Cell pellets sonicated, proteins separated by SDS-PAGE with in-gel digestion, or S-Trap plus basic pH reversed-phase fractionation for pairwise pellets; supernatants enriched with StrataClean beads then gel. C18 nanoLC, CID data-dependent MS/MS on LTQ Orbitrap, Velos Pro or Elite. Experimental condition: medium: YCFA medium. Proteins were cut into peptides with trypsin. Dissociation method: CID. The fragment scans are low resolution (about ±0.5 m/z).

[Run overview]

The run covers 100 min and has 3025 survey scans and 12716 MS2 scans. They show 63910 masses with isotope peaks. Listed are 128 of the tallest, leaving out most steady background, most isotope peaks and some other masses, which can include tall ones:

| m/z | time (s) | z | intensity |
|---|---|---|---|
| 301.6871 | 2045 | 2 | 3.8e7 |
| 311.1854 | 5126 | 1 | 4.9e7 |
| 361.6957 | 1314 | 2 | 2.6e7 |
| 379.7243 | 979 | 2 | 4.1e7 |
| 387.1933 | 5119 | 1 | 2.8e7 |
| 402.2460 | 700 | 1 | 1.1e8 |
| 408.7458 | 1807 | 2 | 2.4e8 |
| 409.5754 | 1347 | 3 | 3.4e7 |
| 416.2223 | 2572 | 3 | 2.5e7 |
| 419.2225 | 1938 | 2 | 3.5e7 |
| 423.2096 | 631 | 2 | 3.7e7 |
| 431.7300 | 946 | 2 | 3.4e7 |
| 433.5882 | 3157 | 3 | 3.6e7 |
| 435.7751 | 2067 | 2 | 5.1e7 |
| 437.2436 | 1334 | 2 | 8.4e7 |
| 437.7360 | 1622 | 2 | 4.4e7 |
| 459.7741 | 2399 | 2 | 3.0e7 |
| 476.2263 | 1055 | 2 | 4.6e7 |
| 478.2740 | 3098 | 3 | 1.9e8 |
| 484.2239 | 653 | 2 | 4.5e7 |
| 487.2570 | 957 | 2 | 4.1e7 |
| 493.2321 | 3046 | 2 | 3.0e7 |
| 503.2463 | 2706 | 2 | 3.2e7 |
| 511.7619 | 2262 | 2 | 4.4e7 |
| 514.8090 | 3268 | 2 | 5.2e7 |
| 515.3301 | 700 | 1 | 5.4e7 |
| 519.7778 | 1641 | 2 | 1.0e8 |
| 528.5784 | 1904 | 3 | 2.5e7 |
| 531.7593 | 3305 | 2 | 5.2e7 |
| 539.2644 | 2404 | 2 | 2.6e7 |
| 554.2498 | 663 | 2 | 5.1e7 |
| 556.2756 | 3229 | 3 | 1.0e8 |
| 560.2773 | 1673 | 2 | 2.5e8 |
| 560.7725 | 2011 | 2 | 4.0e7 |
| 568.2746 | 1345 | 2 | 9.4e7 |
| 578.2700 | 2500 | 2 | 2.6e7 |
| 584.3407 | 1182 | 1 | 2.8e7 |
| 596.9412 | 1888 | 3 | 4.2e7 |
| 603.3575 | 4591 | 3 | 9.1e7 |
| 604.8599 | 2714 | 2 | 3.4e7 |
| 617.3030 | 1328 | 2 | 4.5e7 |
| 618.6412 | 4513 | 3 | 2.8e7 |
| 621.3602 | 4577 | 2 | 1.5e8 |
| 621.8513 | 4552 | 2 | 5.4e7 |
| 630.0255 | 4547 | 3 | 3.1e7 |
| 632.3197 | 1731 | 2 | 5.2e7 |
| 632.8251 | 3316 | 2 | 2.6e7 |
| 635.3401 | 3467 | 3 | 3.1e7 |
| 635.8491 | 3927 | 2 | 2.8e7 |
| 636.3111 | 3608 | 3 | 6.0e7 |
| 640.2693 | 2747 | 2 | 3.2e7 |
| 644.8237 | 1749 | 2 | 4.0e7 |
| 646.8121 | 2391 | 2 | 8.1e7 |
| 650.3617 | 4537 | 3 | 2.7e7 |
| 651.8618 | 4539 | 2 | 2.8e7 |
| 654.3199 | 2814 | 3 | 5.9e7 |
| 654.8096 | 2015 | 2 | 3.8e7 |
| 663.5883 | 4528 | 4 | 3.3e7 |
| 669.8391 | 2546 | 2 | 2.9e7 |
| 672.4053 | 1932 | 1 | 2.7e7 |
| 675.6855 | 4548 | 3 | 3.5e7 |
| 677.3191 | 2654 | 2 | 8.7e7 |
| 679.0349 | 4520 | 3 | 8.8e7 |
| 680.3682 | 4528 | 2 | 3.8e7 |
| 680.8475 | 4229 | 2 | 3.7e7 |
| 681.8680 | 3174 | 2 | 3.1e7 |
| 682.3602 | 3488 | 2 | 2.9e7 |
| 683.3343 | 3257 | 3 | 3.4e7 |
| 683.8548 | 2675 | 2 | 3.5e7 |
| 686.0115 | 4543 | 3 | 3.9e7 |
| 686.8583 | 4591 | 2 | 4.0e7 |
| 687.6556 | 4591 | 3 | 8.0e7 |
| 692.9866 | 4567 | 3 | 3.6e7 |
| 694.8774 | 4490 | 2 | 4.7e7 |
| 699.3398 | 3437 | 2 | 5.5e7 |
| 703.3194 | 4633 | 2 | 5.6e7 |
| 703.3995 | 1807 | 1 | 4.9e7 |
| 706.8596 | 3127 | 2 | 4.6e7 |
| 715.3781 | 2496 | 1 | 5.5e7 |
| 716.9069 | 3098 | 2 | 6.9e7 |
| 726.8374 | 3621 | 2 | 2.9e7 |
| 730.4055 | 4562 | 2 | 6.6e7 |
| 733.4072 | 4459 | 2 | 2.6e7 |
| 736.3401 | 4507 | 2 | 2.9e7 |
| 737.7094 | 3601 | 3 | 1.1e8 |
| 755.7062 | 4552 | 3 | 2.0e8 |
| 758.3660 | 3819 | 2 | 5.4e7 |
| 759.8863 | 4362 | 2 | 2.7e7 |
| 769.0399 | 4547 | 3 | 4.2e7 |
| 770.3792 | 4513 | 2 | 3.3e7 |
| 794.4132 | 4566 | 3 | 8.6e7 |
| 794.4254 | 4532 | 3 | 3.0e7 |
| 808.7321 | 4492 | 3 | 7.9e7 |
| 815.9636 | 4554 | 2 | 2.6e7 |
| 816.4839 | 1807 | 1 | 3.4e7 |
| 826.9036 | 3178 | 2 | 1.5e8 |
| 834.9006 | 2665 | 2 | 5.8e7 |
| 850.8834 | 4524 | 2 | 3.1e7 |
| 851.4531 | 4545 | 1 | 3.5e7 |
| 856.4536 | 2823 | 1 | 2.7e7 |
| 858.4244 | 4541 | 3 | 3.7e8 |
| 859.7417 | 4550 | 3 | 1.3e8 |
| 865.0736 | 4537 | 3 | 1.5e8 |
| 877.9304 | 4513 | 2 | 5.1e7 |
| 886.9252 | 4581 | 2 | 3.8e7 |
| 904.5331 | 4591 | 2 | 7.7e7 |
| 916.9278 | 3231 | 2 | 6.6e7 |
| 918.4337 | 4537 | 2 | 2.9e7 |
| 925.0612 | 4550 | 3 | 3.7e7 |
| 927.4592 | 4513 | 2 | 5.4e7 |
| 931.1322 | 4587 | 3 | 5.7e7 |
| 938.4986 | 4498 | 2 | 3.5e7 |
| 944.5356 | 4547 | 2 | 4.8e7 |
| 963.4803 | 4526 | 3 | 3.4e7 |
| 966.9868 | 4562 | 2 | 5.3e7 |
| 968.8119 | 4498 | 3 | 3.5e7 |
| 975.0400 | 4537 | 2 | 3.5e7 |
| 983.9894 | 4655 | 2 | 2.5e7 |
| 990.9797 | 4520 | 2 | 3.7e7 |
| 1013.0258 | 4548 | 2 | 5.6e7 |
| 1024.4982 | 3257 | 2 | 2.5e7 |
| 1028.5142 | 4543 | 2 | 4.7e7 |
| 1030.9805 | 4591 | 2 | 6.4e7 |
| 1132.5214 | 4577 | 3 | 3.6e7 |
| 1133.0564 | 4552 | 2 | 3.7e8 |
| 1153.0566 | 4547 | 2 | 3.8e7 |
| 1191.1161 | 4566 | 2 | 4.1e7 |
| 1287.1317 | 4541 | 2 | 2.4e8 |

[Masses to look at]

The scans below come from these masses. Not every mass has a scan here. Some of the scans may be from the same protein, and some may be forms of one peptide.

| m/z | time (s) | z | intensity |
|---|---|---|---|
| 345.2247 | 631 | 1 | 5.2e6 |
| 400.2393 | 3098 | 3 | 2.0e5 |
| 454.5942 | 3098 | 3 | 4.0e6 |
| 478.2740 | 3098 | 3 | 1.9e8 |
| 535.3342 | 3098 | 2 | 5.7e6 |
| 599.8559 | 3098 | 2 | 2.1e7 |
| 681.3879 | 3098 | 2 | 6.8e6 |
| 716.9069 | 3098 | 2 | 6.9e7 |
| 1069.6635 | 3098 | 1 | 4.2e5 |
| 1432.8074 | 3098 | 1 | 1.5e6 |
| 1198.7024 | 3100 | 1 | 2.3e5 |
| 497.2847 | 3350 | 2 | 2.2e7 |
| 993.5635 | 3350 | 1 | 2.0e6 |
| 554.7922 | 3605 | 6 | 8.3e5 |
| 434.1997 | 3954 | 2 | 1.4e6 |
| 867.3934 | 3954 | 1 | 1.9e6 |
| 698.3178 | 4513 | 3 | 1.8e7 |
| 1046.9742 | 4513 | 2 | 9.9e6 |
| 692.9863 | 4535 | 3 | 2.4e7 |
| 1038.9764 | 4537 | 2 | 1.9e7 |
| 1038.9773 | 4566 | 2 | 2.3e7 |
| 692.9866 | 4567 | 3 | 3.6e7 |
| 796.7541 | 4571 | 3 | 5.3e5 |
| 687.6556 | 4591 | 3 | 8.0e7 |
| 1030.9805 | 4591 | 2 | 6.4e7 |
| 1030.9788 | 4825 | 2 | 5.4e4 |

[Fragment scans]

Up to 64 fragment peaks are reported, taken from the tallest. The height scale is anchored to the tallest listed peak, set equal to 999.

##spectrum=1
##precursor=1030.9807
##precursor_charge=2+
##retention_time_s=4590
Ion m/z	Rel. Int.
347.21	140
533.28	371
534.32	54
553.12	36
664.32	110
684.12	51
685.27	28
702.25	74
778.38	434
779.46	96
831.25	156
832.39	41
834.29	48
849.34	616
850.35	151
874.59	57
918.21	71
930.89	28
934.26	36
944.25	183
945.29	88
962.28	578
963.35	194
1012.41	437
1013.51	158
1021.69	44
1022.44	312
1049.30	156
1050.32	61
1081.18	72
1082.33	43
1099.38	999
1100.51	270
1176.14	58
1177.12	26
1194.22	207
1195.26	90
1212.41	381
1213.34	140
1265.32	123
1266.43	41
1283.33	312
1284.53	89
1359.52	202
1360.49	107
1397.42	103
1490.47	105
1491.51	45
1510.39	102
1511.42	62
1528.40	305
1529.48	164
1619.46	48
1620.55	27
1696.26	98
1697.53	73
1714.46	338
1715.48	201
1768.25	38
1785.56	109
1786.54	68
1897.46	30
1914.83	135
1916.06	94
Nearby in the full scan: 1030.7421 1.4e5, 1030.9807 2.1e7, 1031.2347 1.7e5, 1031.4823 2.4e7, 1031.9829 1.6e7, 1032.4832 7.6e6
Assigned peaks: 347.21 (y3), 533.28 (y4), 664.32 (y5), 778.38 (y6), 1012.41 (y8), 1099.38 (y9), 1359.52 (y11), 1490.47 (y12), 1619.46 (y13), 874.59 (y14++), 930.89 (y15++), 702.25 (b6), 962.28 (b8), 1049.30 (b9), 1283.33 (b11), 1397.42 (b12), 1528.40 (b13), 1714.46 (b14), 1785.56 (b15), 1081.18 (y9-H2O), 553.12 (b5-H2O), 684.12 (b6-H2O), 944.25 (b8-H2O), 1265.32 (b11-H2O), 1510.39 (b13-H2O), 1697.53 (b14-NH3), 934.26 (a8), 831.25 (b7-H2O or y7-H2O), 849.34 (y7 or b7), 1212.41 (y10 or b10), 1914.83 (b16 or y16-NH3), 534.32 (y4 isotope), 779.46 (y6 isotope), 963.35 (b8 isotope), 1013.51 (y8 isotope), 1050.32 (b9 isotope), 1100.51 (y9 isotope), 1284.53 (b11 isotope), 1360.49 (y11 isotope), 1491.51 (y12 isotope), 1529.48 (b13 isotope), 1620.55 (y13 isotope), 1715.48 (b14 isotope), 1786.54 (b15 isotope)
Top candidate: EALQEMFISYANMWAEK
Confidence: high
From: Putative endopeptidase (SAMN02745229_03745, A0A1M6EM26, Butyrivibrio fibrisolvens)

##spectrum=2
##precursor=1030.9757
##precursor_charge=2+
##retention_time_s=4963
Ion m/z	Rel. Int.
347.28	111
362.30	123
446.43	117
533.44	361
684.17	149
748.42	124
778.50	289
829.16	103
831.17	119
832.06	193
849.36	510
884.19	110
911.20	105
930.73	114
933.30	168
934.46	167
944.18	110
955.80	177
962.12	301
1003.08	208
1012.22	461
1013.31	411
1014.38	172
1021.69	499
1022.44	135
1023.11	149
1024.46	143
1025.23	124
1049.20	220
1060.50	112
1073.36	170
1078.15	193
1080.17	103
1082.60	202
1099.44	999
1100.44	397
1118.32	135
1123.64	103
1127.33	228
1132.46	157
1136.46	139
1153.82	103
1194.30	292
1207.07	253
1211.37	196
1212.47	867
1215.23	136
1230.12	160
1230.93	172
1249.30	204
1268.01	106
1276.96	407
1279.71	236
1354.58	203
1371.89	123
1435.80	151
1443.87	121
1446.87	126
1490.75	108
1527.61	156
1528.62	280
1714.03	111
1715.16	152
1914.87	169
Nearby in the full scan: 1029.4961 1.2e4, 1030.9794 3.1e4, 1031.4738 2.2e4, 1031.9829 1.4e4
Same precursor as scan 1, but 6 min later. Shared peaks include scan 1's b13, y3, y4, y8, y9 and y12.
Assigned peaks: 347.28 (y3), 533.44 (y4), 1012.22 (y8), 1099.44 (y9), 1212.47 (y10), 1490.75 (y12), 1528.62 (b13), 684.17 (b6-H2O), 849.36 (y7 or b7), 1914.87 (b16 or y16-NH3), 1021.69 (p-H2O++), 1100.44 (y9 isotope)
Top candidate: EALQEMFISYANMWAEK
Confidence: high
From: Putative endopeptidase (SAMN02745229_03745, A0A1M6EM26, Butyrivibrio fibrisolvens)

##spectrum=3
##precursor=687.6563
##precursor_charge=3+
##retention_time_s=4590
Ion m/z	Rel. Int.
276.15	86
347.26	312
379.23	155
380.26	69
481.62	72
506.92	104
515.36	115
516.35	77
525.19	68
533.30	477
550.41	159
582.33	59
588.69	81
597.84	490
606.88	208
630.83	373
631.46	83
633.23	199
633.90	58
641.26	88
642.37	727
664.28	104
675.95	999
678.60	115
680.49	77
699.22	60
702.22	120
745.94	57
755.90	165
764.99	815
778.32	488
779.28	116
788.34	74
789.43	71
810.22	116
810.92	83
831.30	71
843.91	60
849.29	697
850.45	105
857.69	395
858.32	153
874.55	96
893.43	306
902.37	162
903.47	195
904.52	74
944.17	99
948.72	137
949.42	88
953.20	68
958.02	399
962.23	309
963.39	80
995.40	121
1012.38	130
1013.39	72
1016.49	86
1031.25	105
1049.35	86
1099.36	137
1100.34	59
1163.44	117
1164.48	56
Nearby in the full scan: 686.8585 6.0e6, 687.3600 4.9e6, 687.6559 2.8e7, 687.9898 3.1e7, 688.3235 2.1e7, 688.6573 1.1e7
The same neutral mass as scan 1, at another charge and at about the same time. Shared peaks include scan 1's b9, y3, y4, y5, y6, y8, y9 and y14++.
Assigned peaks: 276.15 (y2), 347.26 (y3), 533.30 (y4), 664.28 (y5), 778.32 (y6), 1012.38 (y8), 506.92 (y8++), 1099.36 (y9), 550.41 (y9++), 680.49 (y11++), 745.94 (y12++), 810.22 (y13++), 874.55 (y14++), 702.22 (b6), 481.62 (b8++), 1049.35 (b9), 525.19 (b9++), 642.37 (b11++), 699.22 (b12++), 764.99 (b13++), 857.69 (b14++), 893.43 (b15++), 958.02 (b16++), 995.40 (y8-NH3), 633.23 (b11-H2O++), 755.90 (b13-H2O++), 597.84 (b10-H2O++ or y10-H2O++), 606.88 (y10++ or b10++), 849.29 (y7 or b7), 779.28 (y6 isotope), 1013.39 (y8 isotope), 1100.34 (y9 isotope)
Top candidate: EALQEMFISYANMWAEK
Confidence: high
From: Putative endopeptidase (SAMN02745229_03745, A0A1M6EM26, Butyrivibrio fibrisolvens)

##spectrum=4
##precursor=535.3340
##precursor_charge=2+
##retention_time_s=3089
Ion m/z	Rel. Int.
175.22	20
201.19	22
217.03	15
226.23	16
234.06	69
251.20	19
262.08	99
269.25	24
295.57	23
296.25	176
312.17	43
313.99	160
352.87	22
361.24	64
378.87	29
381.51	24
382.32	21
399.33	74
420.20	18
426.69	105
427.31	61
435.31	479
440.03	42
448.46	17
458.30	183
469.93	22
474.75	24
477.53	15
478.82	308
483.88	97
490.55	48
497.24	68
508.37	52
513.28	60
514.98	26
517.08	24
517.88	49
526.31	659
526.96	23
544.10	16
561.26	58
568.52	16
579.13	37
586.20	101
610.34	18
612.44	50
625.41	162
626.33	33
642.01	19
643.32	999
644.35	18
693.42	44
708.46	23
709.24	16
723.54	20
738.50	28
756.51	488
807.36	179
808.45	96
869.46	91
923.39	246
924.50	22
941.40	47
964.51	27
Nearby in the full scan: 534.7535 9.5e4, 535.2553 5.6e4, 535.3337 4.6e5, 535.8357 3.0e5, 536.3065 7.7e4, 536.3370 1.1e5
Assigned peaks: 262.08 (y2), 361.24 (y3), 458.30 (y4), 586.20 (y5), 643.32 (y6), 756.51 (y7), 378.87 (y7++), 869.46 (y8), 435.31 (y8++), 478.82 (y9++), 201.19 (b2), 313.99 (b3), 427.31 (b4), 612.44 (b6), 923.39 (b9), 625.41 (y6-H2O), 738.50 (y7-H2O), 296.25 (b3-H2O), 399.33 (a4), 526.31 (p-H2O++), 644.35 (y6 isotope), 924.50 (b9 isotope)
Top candidate: LSLLGKPVDK
Confidence: high
From: Putative endopeptidase (SAMN02745229_03745, A0A1M6EM26, Butyrivibrio fibrisolvens)

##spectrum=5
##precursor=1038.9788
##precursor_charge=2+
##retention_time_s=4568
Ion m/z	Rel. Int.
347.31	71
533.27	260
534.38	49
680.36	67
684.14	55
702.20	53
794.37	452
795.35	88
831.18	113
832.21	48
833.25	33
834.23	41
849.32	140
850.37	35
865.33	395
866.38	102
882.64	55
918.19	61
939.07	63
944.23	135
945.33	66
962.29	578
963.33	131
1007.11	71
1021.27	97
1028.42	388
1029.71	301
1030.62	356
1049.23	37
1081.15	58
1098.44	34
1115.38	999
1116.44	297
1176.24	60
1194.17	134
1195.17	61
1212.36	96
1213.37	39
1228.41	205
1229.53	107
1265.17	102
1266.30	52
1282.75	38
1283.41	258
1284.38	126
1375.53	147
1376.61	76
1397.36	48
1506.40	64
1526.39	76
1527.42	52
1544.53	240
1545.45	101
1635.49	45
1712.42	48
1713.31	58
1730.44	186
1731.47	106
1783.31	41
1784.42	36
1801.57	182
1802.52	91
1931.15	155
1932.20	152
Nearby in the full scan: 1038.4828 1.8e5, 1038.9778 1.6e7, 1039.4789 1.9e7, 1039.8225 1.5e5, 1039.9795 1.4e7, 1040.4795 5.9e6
Compared with scan 3, this peptide measures about 16.00 Da heavier. Recurring here: that scan's b6, b9, y3 and y4. Shifted by that mass, divided by the ion's charge: that scan's y5 to 680.36, y6 to 794.37, y8 to 1028.42, y9 to 1115.38, y14++ to 882.64.
Assigned peaks: 347.31 (y3), 533.27 (y4), 680.36 (y5), 794.37 (y6), 865.33 (y7), 1028.42 (y8), 1115.38 (y9), 1228.41 (y10), 1375.53 (y11), 1506.40 (y12), 1635.49 (y13), 882.64 (y14++), 939.07 (y15++), 702.20 (b6), 849.32 (b7), 962.29 (b8), 1049.23 (b9), 1212.36 (b10), 1283.41 (b11), 1397.36 (b12), 1544.53 (b13), 1730.44 (b14), 1801.57 (b15), 1098.44 (y9-NH3), 684.14 (b6-H2O), 831.18 (b7-H2O), 944.23 (b8-H2O), 1526.39 (b13-H2O), 1029.71 (p-H2O++), 534.38 (y4 isotope), 795.35 (y6 isotope), 850.37 (b7 isotope), 866.38 (y7 isotope), 963.33 (b8 isotope), 1116.44 (y9 isotope), 1213.37 (b10 isotope), 1229.53 (y10 isotope), 1284.38 (b11 isotope), 1376.61 (y11 isotope), 1545.45 (b13 isotope), 1731.47 (b14 isotope), 1802.52 (b15 isotope)
Top candidate: EALQEMFISYANM(ox)WAEK
Confidence: high
From: Putative endopeptidase (SAMN02745229_03745, A0A1M6EM26, Butyrivibrio fibrisolvens)

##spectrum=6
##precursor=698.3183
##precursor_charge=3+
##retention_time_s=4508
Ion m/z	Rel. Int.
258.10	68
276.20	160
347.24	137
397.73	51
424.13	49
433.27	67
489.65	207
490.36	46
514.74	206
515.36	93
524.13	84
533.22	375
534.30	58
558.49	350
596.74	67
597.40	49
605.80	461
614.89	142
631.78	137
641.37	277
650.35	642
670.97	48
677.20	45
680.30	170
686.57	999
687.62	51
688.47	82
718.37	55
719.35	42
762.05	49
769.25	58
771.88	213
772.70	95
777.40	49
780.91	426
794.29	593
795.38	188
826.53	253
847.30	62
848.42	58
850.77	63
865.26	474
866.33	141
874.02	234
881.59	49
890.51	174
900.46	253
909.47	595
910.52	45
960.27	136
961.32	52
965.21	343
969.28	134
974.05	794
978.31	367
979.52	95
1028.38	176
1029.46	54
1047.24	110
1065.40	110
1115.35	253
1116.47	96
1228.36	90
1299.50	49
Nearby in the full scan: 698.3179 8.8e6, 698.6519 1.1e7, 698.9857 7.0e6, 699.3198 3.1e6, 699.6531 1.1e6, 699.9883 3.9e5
Relative to scan 5, this peptide measures about 15.99 Da heavier. Shared peaks include that scan's y3, y4, y5, y6, y8 and y9. Shifted by that mass, divided by the ion's charge: that scan's b6 to 718.37, b8 to 978.31, b9 to 1065.40, b11 to 1299.50, y14++ to 890.51.
Assigned peaks: 276.20 (y2), 347.24 (y3), 533.22 (y4), 680.30 (y5), 794.29 (y6), 397.73 (y6++), 1028.38 (y8), 514.74 (y8++), 1115.35 (y9), 558.49 (y9++), 688.47 (y11++), 762.05 (y12++), 826.53 (y13++), 890.51 (y14++), 718.37 (b6), 978.31 (b8), 489.65 (b8++), 1065.40 (b9), 1299.50 (b11), 650.35 (b11++), 780.91 (b13++), 874.02 (b14++), 909.47 (b15++), 974.05 (b16++), 258.10 (y2-H2O), 777.40 (y6-NH3), 524.13 (b9-H2O++), 641.37 (b11-H2O++), 771.88 (b13-H2O++), 900.46 (b15-H2O++), 965.21 (b16-H2O++), 605.80 (b10-H2O++ or y10-H2O++), 614.89 (y10++ or b10++), 865.26 (y7 or b7), 1228.36 (b10 or y10), 534.30 (y4 isotope), 795.38 (y6 isotope), 1029.46 (y8 isotope), 1116.47 (y9 isotope)
Top candidate: EALQEM(ox)FISYANM(ox)WAEK
Confidence: high
From: Putative endopeptidase (SAMN02745229_03745, A0A1M6EM26, Butyrivibrio fibrisolvens)

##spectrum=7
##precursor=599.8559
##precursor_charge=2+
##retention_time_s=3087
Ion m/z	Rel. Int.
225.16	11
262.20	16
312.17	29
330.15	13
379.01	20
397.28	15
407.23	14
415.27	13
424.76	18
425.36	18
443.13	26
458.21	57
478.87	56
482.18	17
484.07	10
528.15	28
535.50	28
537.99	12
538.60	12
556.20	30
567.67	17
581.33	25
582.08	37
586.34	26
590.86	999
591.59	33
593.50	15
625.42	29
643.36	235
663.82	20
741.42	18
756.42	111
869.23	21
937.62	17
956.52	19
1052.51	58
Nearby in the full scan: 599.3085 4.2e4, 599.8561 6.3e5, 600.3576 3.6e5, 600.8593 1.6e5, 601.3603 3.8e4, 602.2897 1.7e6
Against scan 4, this peptide measures about 129.04 Da heavier. The two peak together, so the shorter may have broken off the longer in the ion source. The peaks in common include scan 4's y4, y5, y6, y7 and y9++. Shifted by that mass: that scan's b2 to 330.15 (b3 here), b3 to 443.13 (b4 here), b4 to 556.20 (b5 here), b6 to 741.42 (b7 here), b9 to 1052.51 (b10 here).
Assigned peaks: 458.21 (y4), 586.34 (y5), 643.36 (y6), 756.42 (y7), 478.87 (y9++), 535.50 (y10++), 330.15 (b3), 443.13 (b4), 556.20 (b5), 741.42 (b7), 1052.51 (b10), 625.42 (y6-H2O), 312.17 (b3-H2O), 590.86 (p-H2O++)
Top candidate: ELSLLGKPVDK
Confidence: high
From: Putative endopeptidase (SAMN02745229_03745, A0A1M6EM26, Butyrivibrio fibrisolvens)

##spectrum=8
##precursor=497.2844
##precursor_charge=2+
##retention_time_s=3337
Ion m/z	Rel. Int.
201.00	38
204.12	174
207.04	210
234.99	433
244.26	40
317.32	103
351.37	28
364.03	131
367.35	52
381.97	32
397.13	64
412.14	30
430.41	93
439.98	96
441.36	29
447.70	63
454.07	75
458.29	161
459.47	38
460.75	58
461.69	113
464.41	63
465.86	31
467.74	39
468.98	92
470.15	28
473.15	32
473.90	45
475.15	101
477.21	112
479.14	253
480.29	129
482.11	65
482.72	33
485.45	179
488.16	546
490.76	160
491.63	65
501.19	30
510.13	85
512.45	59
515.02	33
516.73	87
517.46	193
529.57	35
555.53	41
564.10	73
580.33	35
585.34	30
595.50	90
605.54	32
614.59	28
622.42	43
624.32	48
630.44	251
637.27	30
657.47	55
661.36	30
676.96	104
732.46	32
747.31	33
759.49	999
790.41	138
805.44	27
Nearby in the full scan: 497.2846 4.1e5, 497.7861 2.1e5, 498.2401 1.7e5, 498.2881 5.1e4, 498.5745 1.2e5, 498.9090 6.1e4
Assigned peaks: 204.12 (y2), 317.32 (y3), 430.41 (y4), 517.46 (y5), 630.44 (y6), 759.49 (y7), 461.69 (y8++), 234.99 (b2), 364.03 (b3), 477.21 (b4), 790.41 (b7), 207.04 (a2), 488.16 (p-H2O++)
Top candidate: AYELSLLGK
Confidence: high
From: Putative endopeptidase (SAMN02745229_03745, A0A1M6EM26, Butyrivibrio fibrisolvens)

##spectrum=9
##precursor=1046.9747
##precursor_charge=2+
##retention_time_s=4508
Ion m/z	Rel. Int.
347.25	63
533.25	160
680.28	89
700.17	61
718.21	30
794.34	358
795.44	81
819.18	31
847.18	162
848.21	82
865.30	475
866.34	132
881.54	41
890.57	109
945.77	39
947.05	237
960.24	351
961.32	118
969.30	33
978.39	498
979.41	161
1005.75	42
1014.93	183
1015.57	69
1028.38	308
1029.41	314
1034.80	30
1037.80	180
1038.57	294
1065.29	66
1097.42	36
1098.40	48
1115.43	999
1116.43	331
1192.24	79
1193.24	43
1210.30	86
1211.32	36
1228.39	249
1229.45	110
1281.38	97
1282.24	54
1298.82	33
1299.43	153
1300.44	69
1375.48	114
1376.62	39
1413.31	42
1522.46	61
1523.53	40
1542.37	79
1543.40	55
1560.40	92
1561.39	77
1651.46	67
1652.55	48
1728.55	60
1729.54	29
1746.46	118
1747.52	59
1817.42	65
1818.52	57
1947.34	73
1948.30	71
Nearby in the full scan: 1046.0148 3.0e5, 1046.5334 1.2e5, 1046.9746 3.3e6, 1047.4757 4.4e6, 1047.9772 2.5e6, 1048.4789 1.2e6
Same neutral mass as scan 6, in a different charge state and at about the same time. Recurring here: that scan's b11, y3, y4, y5, y6, y8, y9 and y14++.
Assigned peaks: 347.25 (y3), 533.25 (y4), 680.28 (y5), 794.34 (y6), 1028.38 (y8), 1115.43 (y9), 1375.48 (y11), 1522.46 (y12), 1651.46 (y13), 890.57 (y14++), 947.05 (y15++), 718.21 (b6), 978.39 (b8), 1065.29 (b9), 1299.43 (b11), 1560.40 (b13), 1746.46 (b14), 1097.42 (y9-H2O), 1098.40 (y9-NH3), 700.17 (b6-H2O), 960.24 (b8-H2O), 1281.38 (b11-H2O), 1728.55 (b14-H2O), 847.18 (b7-H2O or y7-H2O), 865.30 (y7 or b7), 1210.30 (b10-H2O or y10-H2O), 1228.39 (y10 or b10), 1037.80 (p-H2O++), 795.44 (y6 isotope), 979.41 (b8 isotope), 1116.43 (y9 isotope), 1282.24 (b11-H2O isotope), 1300.44 (b11 isotope), 1376.62 (y11 isotope), 1523.53 (y12 isotope), 1561.39 (b13 isotope), 1652.55 (y13 isotope), 1747.52 (b14 isotope)
Top candidate: EALQEM(ox)FISYANM(ox)WAEK
Confidence: high
From: Putative endopeptidase (SAMN02745229_03745, A0A1M6EM26, Butyrivibrio fibrisolvens)

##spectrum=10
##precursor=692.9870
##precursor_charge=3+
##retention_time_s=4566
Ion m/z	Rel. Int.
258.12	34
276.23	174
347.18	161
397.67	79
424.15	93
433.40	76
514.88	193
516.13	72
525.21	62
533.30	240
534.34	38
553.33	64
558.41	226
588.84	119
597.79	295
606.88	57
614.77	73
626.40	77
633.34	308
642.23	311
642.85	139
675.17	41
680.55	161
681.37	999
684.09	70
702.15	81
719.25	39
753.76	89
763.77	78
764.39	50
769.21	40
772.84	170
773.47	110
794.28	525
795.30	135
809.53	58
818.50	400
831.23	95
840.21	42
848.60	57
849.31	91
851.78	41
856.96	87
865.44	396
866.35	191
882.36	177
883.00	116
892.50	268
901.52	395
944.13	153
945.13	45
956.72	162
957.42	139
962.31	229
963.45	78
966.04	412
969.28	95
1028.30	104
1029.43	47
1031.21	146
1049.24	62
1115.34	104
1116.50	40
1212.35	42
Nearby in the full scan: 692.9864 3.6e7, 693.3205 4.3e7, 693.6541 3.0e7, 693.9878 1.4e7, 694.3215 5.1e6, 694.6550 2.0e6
The same neutral mass as scan 5, at another charge and at about the same time. Recurring here: that scan's b7, y3, y4, y6, y7 and y14++.
Assigned peaks: 276.23 (y2), 347.18 (y3), 533.30 (y4), 794.28 (y6), 397.67 (y6++), 865.44 (y7), 433.40 (y7++), 514.88 (y8++), 558.41 (y9++), 614.77 (y10++), 753.76 (y12++), 818.50 (y13++), 882.36 (y14++), 849.31 (b7), 525.21 (b9++), 606.88 (b10++), 642.23 (b11++), 772.84 (b13++), 901.52 (b15++), 966.04 (b16++), 809.53 (y13-H2O++), 553.33 (b5-H2O), 597.79 (b10-H2O++), 633.34 (b11-H2O++), 856.96 (b14-H2O++), 892.50 (b15-H2O++), 534.34 (y4 isotope), 795.30 (y6 isotope), 866.35 (y7 isotope)
Top candidate: EALQEMFISYANM(ox)WAEK
Confidence: high
From: Putative endopeptidase (SAMN02745229_03745, A0A1M6EM26, Butyrivibrio fibrisolvens)

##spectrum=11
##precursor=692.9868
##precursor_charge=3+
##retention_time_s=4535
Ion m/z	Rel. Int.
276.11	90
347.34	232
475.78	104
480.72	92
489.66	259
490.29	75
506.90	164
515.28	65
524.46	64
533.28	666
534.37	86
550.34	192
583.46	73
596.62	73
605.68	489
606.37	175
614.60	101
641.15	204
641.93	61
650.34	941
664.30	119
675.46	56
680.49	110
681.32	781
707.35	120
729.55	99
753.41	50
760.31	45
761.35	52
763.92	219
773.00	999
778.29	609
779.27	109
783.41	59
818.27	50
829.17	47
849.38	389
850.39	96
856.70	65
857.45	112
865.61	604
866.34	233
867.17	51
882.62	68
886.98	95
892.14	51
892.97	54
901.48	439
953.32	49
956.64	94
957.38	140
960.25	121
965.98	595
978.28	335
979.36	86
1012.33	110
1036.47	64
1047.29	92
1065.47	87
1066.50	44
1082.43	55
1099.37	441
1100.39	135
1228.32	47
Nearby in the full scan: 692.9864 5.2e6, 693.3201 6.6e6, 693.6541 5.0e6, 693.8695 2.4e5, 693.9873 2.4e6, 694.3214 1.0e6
The same precursor as scan 10. A modification may sit on another residue here, which would move the fragments between the two sites. The peaks in common include scan 10's b13++, b15++, b16++, y2, y3, y4, y13++ and y14++.
Assigned peaks: 276.11 (y2), 347.34 (y3), 533.28 (y4), 664.30 (y5), 778.29 (y6), 849.38 (y7), 1012.33 (y8), 506.90 (y8++), 1099.37 (y9), 550.34 (y9++), 680.49 (y11++), 818.27 (y13++), 882.62 (y14++), 978.28 (b8), 489.66 (b8++), 1065.47 (b9), 614.60 (b10++), 650.34 (b11++), 707.35 (b12++), 773.00 (b13++), 866.34 (b14++), 901.48 (b15++), 965.98 (b16++), 515.28 (y4-H2O), 760.31 (y6-H2O), 761.35 (y6-NH3), 1082.43 (y9-NH3), 480.72 (b8-H2O++), 524.46 (b9-H2O++), 605.68 (b10-H2O++), 763.92 (b13-H2O++), 534.37 (y4 isotope), 779.27 (y6 isotope), 850.39 (y7 isotope), 979.36 (b8 isotope), 1066.50 (b9 isotope), 1100.39 (y9 isotope)
Top candidate: EALQEM(ox)FISYANMWAEK
Confidence: high
From: Putative endopeptidase (SAMN02745229_03745, A0A1M6EM26, Butyrivibrio fibrisolvens)

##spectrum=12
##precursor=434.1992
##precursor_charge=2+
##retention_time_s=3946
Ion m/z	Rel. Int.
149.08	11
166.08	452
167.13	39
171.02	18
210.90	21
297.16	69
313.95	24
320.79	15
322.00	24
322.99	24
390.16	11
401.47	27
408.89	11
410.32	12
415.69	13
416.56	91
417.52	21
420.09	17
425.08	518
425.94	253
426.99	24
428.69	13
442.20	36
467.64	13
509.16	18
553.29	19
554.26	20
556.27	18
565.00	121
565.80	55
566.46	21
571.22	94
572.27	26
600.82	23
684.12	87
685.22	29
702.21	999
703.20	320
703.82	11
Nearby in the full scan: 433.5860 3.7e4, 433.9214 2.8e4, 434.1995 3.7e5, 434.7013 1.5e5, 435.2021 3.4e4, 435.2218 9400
Relative to scan 1, this peptide measures about 1193.56 Da lighter. The peaks in common include that scan's b6. Shifted by that mass: that scan's y11 to 166.08 (y1 here), y12 to 297.16 (y2 here).
Assigned peaks: 166.08 (y1), 297.16 (y2), 313.95 (b3), 442.20 (b4), 571.22 (b5), 702.21 (b6), 684.12 (b6-H2O), 425.08 (p-H2O++), 572.27 (b5 isotope), 703.20 (b6 isotope)
Top candidate: EALQEMF
Confidence: fairly high
From: Putative endopeptidase (SAMN02745229_03745, A0A1M6EM26, Butyrivibrio fibrisolvens)

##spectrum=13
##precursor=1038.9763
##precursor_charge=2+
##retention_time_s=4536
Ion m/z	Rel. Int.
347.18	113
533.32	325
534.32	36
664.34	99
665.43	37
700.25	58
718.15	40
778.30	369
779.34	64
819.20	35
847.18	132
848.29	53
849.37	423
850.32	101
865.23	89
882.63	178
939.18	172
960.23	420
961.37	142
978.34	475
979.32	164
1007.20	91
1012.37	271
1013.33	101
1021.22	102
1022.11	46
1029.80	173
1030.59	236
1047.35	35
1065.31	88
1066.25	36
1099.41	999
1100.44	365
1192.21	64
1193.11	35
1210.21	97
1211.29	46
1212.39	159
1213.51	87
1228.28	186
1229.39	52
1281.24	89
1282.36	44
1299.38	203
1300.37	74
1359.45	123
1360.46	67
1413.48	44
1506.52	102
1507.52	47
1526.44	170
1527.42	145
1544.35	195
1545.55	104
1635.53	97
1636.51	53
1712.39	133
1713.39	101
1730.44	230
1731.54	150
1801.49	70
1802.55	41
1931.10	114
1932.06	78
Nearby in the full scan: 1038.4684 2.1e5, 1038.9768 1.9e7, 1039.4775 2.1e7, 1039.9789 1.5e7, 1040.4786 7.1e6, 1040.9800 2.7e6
The same neutral mass as scan 11, in a different charge state and at about the same time. Shared peaks include that scan's y3, y4, y5, y6, y7, y8, y9 and y14++.
Assigned peaks: 347.18 (y3), 533.32 (y4), 664.34 (y5), 778.30 (y6), 849.37 (y7), 1012.37 (y8), 1099.41 (y9), 1212.39 (y10), 1359.45 (y11), 1506.52 (y12), 1635.53 (y13), 882.63 (y14++), 939.18 (y15++), 718.15 (b6), 865.23 (b7), 978.34 (b8), 1065.31 (b9), 1228.28 (b10), 1299.38 (b11), 1413.48 (b12), 1544.35 (b13), 1730.44 (b14), 1801.49 (b15), 700.25 (b6-H2O), 847.18 (b7-H2O), 960.23 (b8-H2O), 1047.35 (b9-H2O), 1526.44 (b13-H2O), 1029.80 (p-H2O++), 534.32 (y4 isotope), 665.43 (y5 isotope), 779.34 (y6 isotope), 850.32 (y7 isotope), 979.32 (b8 isotope), 1013.33 (y8 isotope), 1066.25 (b9 isotope), 1100.44 (y9 isotope), 1213.51 (y10 isotope), 1229.39 (b10 isotope), 1300.37 (b11 isotope), 1360.46 (y11 isotope), 1507.52 (y12 isotope), 1527.42 (b13-H2O isotope), 1636.51 (y13 isotope), 1731.54 (b14 isotope), 1802.55 (b15 isotope)
Top candidate: EALQEM(ox)FISYANMWAEK
Confidence: high
From: Putative endopeptidase (SAMN02745229_03745, A0A1M6EM26, Butyrivibrio fibrisolvens)

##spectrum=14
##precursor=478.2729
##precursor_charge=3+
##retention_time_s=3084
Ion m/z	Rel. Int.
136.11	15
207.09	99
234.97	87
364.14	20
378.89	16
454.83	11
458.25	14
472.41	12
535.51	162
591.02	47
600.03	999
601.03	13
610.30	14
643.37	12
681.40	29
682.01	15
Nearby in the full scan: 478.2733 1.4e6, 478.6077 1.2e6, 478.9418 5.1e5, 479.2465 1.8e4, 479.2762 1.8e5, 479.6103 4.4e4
Compared with scan 8, the neutral mass is about 439.24 Da heavier. Recurring here: scan 8's b2. Shifted by that mass, divided by the ion's charge: that scan's y2 to 643.37 (y6 here), y8++ to 681.40 (y12++ here).
Assigned peaks: 643.37 (y6), 535.51 (y10++), 600.03 (y11++), 681.40 (y12++), 234.97 (b2), 591.02 (y11-H2O++), 207.09 (a2)
Top candidate: AYELSLLGKPVDK
Confidence: high
From: Putative endopeptidase (SAMN02745229_03745, A0A1M6EM26, Butyrivibrio fibrisolvens)

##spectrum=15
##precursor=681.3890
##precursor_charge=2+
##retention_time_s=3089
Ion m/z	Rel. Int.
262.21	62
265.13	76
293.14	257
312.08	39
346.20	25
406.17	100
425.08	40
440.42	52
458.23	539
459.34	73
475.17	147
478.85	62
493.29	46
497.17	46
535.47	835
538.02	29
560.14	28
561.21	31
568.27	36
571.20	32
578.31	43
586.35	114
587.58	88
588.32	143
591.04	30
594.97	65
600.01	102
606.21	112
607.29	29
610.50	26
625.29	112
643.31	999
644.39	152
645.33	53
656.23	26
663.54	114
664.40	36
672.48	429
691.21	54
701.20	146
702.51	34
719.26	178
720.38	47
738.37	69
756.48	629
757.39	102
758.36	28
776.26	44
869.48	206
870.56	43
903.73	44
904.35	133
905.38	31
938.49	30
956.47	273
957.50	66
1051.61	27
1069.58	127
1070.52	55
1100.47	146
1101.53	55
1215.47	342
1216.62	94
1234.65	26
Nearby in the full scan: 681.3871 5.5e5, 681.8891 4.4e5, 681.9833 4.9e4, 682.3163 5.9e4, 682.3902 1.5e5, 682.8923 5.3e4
Compared with scan 14, this peptide measures about 71.03 Da lighter. The two peak together, so the shorter may have broken off the longer in the ion source. Recurring here: scan 14's y6, y10++ and y11++.
Assigned peaks: 262.21 (y2), 458.23 (y4), 586.35 (y5), 643.31 (y6), 756.48 (y7), 869.48 (y8), 956.47 (y9), 478.85 (y9++), 1069.58 (y10), 535.47 (y10++), 600.01 (y11++), 293.14 (b2), 406.17 (b3), 493.29 (b4), 606.21 (b5), 719.26 (b6), 776.26 (b7), 904.35 (b8), 1100.47 (b10), 1215.47 (b11), 568.27 (y5-H2O), 625.29 (y6-H2O), 738.37 (y7-H2O), 938.49 (y9-H2O), 1051.61 (y10-H2O), 475.17 (b4-H2O), 588.32 (b5-H2O), 701.20 (b6-H2O), 265.13 (a2), 578.31 (a5), 672.48 (p-H2O++), 459.34 (y4 isotope), 607.29 (b5 isotope), 644.39 (y6 isotope), 720.38 (b6 isotope), 757.39 (y7 isotope), 870.56 (y8 isotope), 905.38 (b8 isotope), 957.50 (y9 isotope), 1070.52 (y10 isotope), 1101.53 (b10 isotope), 1216.62 (b11 isotope)
Top candidate: YELSLLGKPVDK
Confidence: high
From: Putative endopeptidase (SAMN02745229_03745, A0A1M6EM26, Butyrivibrio fibrisolvens)

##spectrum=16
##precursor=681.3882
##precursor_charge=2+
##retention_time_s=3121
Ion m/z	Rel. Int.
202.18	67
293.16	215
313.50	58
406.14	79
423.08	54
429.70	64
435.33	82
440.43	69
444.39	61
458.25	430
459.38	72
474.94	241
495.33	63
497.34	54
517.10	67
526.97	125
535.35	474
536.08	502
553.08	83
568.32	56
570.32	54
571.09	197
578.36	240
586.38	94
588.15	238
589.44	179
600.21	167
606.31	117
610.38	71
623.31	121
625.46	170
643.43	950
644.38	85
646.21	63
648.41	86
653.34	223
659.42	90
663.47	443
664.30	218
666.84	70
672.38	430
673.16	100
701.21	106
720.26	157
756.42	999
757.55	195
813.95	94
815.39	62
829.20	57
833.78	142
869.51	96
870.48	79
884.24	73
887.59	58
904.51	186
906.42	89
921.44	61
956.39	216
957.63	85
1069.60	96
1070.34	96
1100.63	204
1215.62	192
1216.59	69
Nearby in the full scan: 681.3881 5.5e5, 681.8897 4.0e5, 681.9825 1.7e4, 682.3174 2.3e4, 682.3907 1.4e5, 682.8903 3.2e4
Same precursor as scan 15. Recurring here: scan 15's b11, y4, y5, y6, y7, y8, y10 and y10++.
Assigned peaks: 458.25 (y4), 586.38 (y5), 643.43 (y6), 756.42 (y7), 869.51 (y8), 435.33 (y8++), 1069.60 (y10), 535.35 (y10++), 293.16 (b2), 406.14 (b3), 606.31 (b5), 904.51 (b8), 1100.63 (b10), 1215.62 (b11), 568.32 (y5-H2O), 887.59 (b8-NH3), 578.36 (a5), 672.38 (p-H2O++), 459.38 (y4 isotope), 644.38 (y6 isotope), 757.55 (y7 isotope), 1216.59 (b11 isotope)
Top candidate: YELSLLGKPVDK
Confidence: high
From: Putative endopeptidase (SAMN02745229_03745, A0A1M6EM26, Butyrivibrio fibrisolvens)

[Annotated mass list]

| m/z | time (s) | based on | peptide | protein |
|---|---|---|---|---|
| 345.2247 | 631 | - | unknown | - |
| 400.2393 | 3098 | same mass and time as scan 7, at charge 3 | ELSLLGKPVDK | Putative endopeptidase (A0A1M6EM26) |
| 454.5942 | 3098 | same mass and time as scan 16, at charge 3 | YELSLLGKPVDK | Putative endopeptidase (A0A1M6EM26) |
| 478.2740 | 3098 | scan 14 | AYELSLLGKPVDK | Putative endopeptidase (A0A1M6EM26) |
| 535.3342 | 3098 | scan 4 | LSLLGKPVDK | Putative endopeptidase (A0A1M6EM26) |
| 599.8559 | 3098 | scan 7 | ELSLLGKPVDK | Putative endopeptidase (A0A1M6EM26) |
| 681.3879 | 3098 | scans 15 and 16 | YELSLLGKPVDK | Putative endopeptidase (A0A1M6EM26) |
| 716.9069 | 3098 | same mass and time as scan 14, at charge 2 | AYELSLLGKPVDK | Putative endopeptidase (A0A1M6EM26) |
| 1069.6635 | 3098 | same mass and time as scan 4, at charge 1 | LSLLGKPVDK | Putative endopeptidase (A0A1M6EM26) |
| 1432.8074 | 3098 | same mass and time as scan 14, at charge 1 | AYELSLLGKPVDK | Putative endopeptidase (A0A1M6EM26) |
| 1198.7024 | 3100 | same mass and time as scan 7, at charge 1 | ELSLLGKPVDK | Putative endopeptidase (A0A1M6EM26) |
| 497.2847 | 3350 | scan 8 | AYELSLLGK | Putative endopeptidase (A0A1M6EM26) |
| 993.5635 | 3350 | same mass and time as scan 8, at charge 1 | AYELSLLGK | Putative endopeptidase (A0A1M6EM26) |
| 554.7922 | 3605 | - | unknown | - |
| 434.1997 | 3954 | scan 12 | EALQEMF | Putative endopeptidase (A0A1M6EM26) |
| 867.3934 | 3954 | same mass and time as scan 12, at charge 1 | EALQEMF | Putative endopeptidase (A0A1M6EM26) |
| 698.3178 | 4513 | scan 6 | EALQEM(ox)FISYANM(ox)WAEK | Putative endopeptidase (A0A1M6EM26) |
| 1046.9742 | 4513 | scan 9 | EALQEM(ox)FISYANM(ox)WAEK | Putative endopeptidase (A0A1M6EM26) |
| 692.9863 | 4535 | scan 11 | EALQEM(ox)FISYANMWAEK | Putative endopeptidase (A0A1M6EM26) |
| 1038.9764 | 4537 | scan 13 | EALQEM(ox)FISYANMWAEK | Putative endopeptidase (A0A1M6EM26) |
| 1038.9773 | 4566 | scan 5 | EALQEMFISYANM(ox)WAEK | Putative endopeptidase (A0A1M6EM26) |
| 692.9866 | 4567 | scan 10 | EALQEMFISYANM(ox)WAEK | Putative endopeptidase (A0A1M6EM26) |
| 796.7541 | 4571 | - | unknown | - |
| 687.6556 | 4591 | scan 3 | EALQEMFISYANMWAEK | Putative endopeptidase (A0A1M6EM26) |
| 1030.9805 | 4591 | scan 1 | EALQEMFISYANMWAEK | Putative endopeptidase (A0A1M6EM26) |
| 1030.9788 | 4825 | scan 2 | EALQEMFISYANMWAEK | Putative endopeptidase (A0A1M6EM26) |

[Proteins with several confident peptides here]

- Scans 1, 2, 3, 4, 5, 6, 7, 8, 9, 10, 11, 12, 13, 14, 15 and 16: 7 peptides of Putative endopeptidase (SAMN02745229_03745, A0A1M6EM26, Butyrivibrio fibrisolvens). These scans cover residues 467-479 and 613-629 of its 685 residues.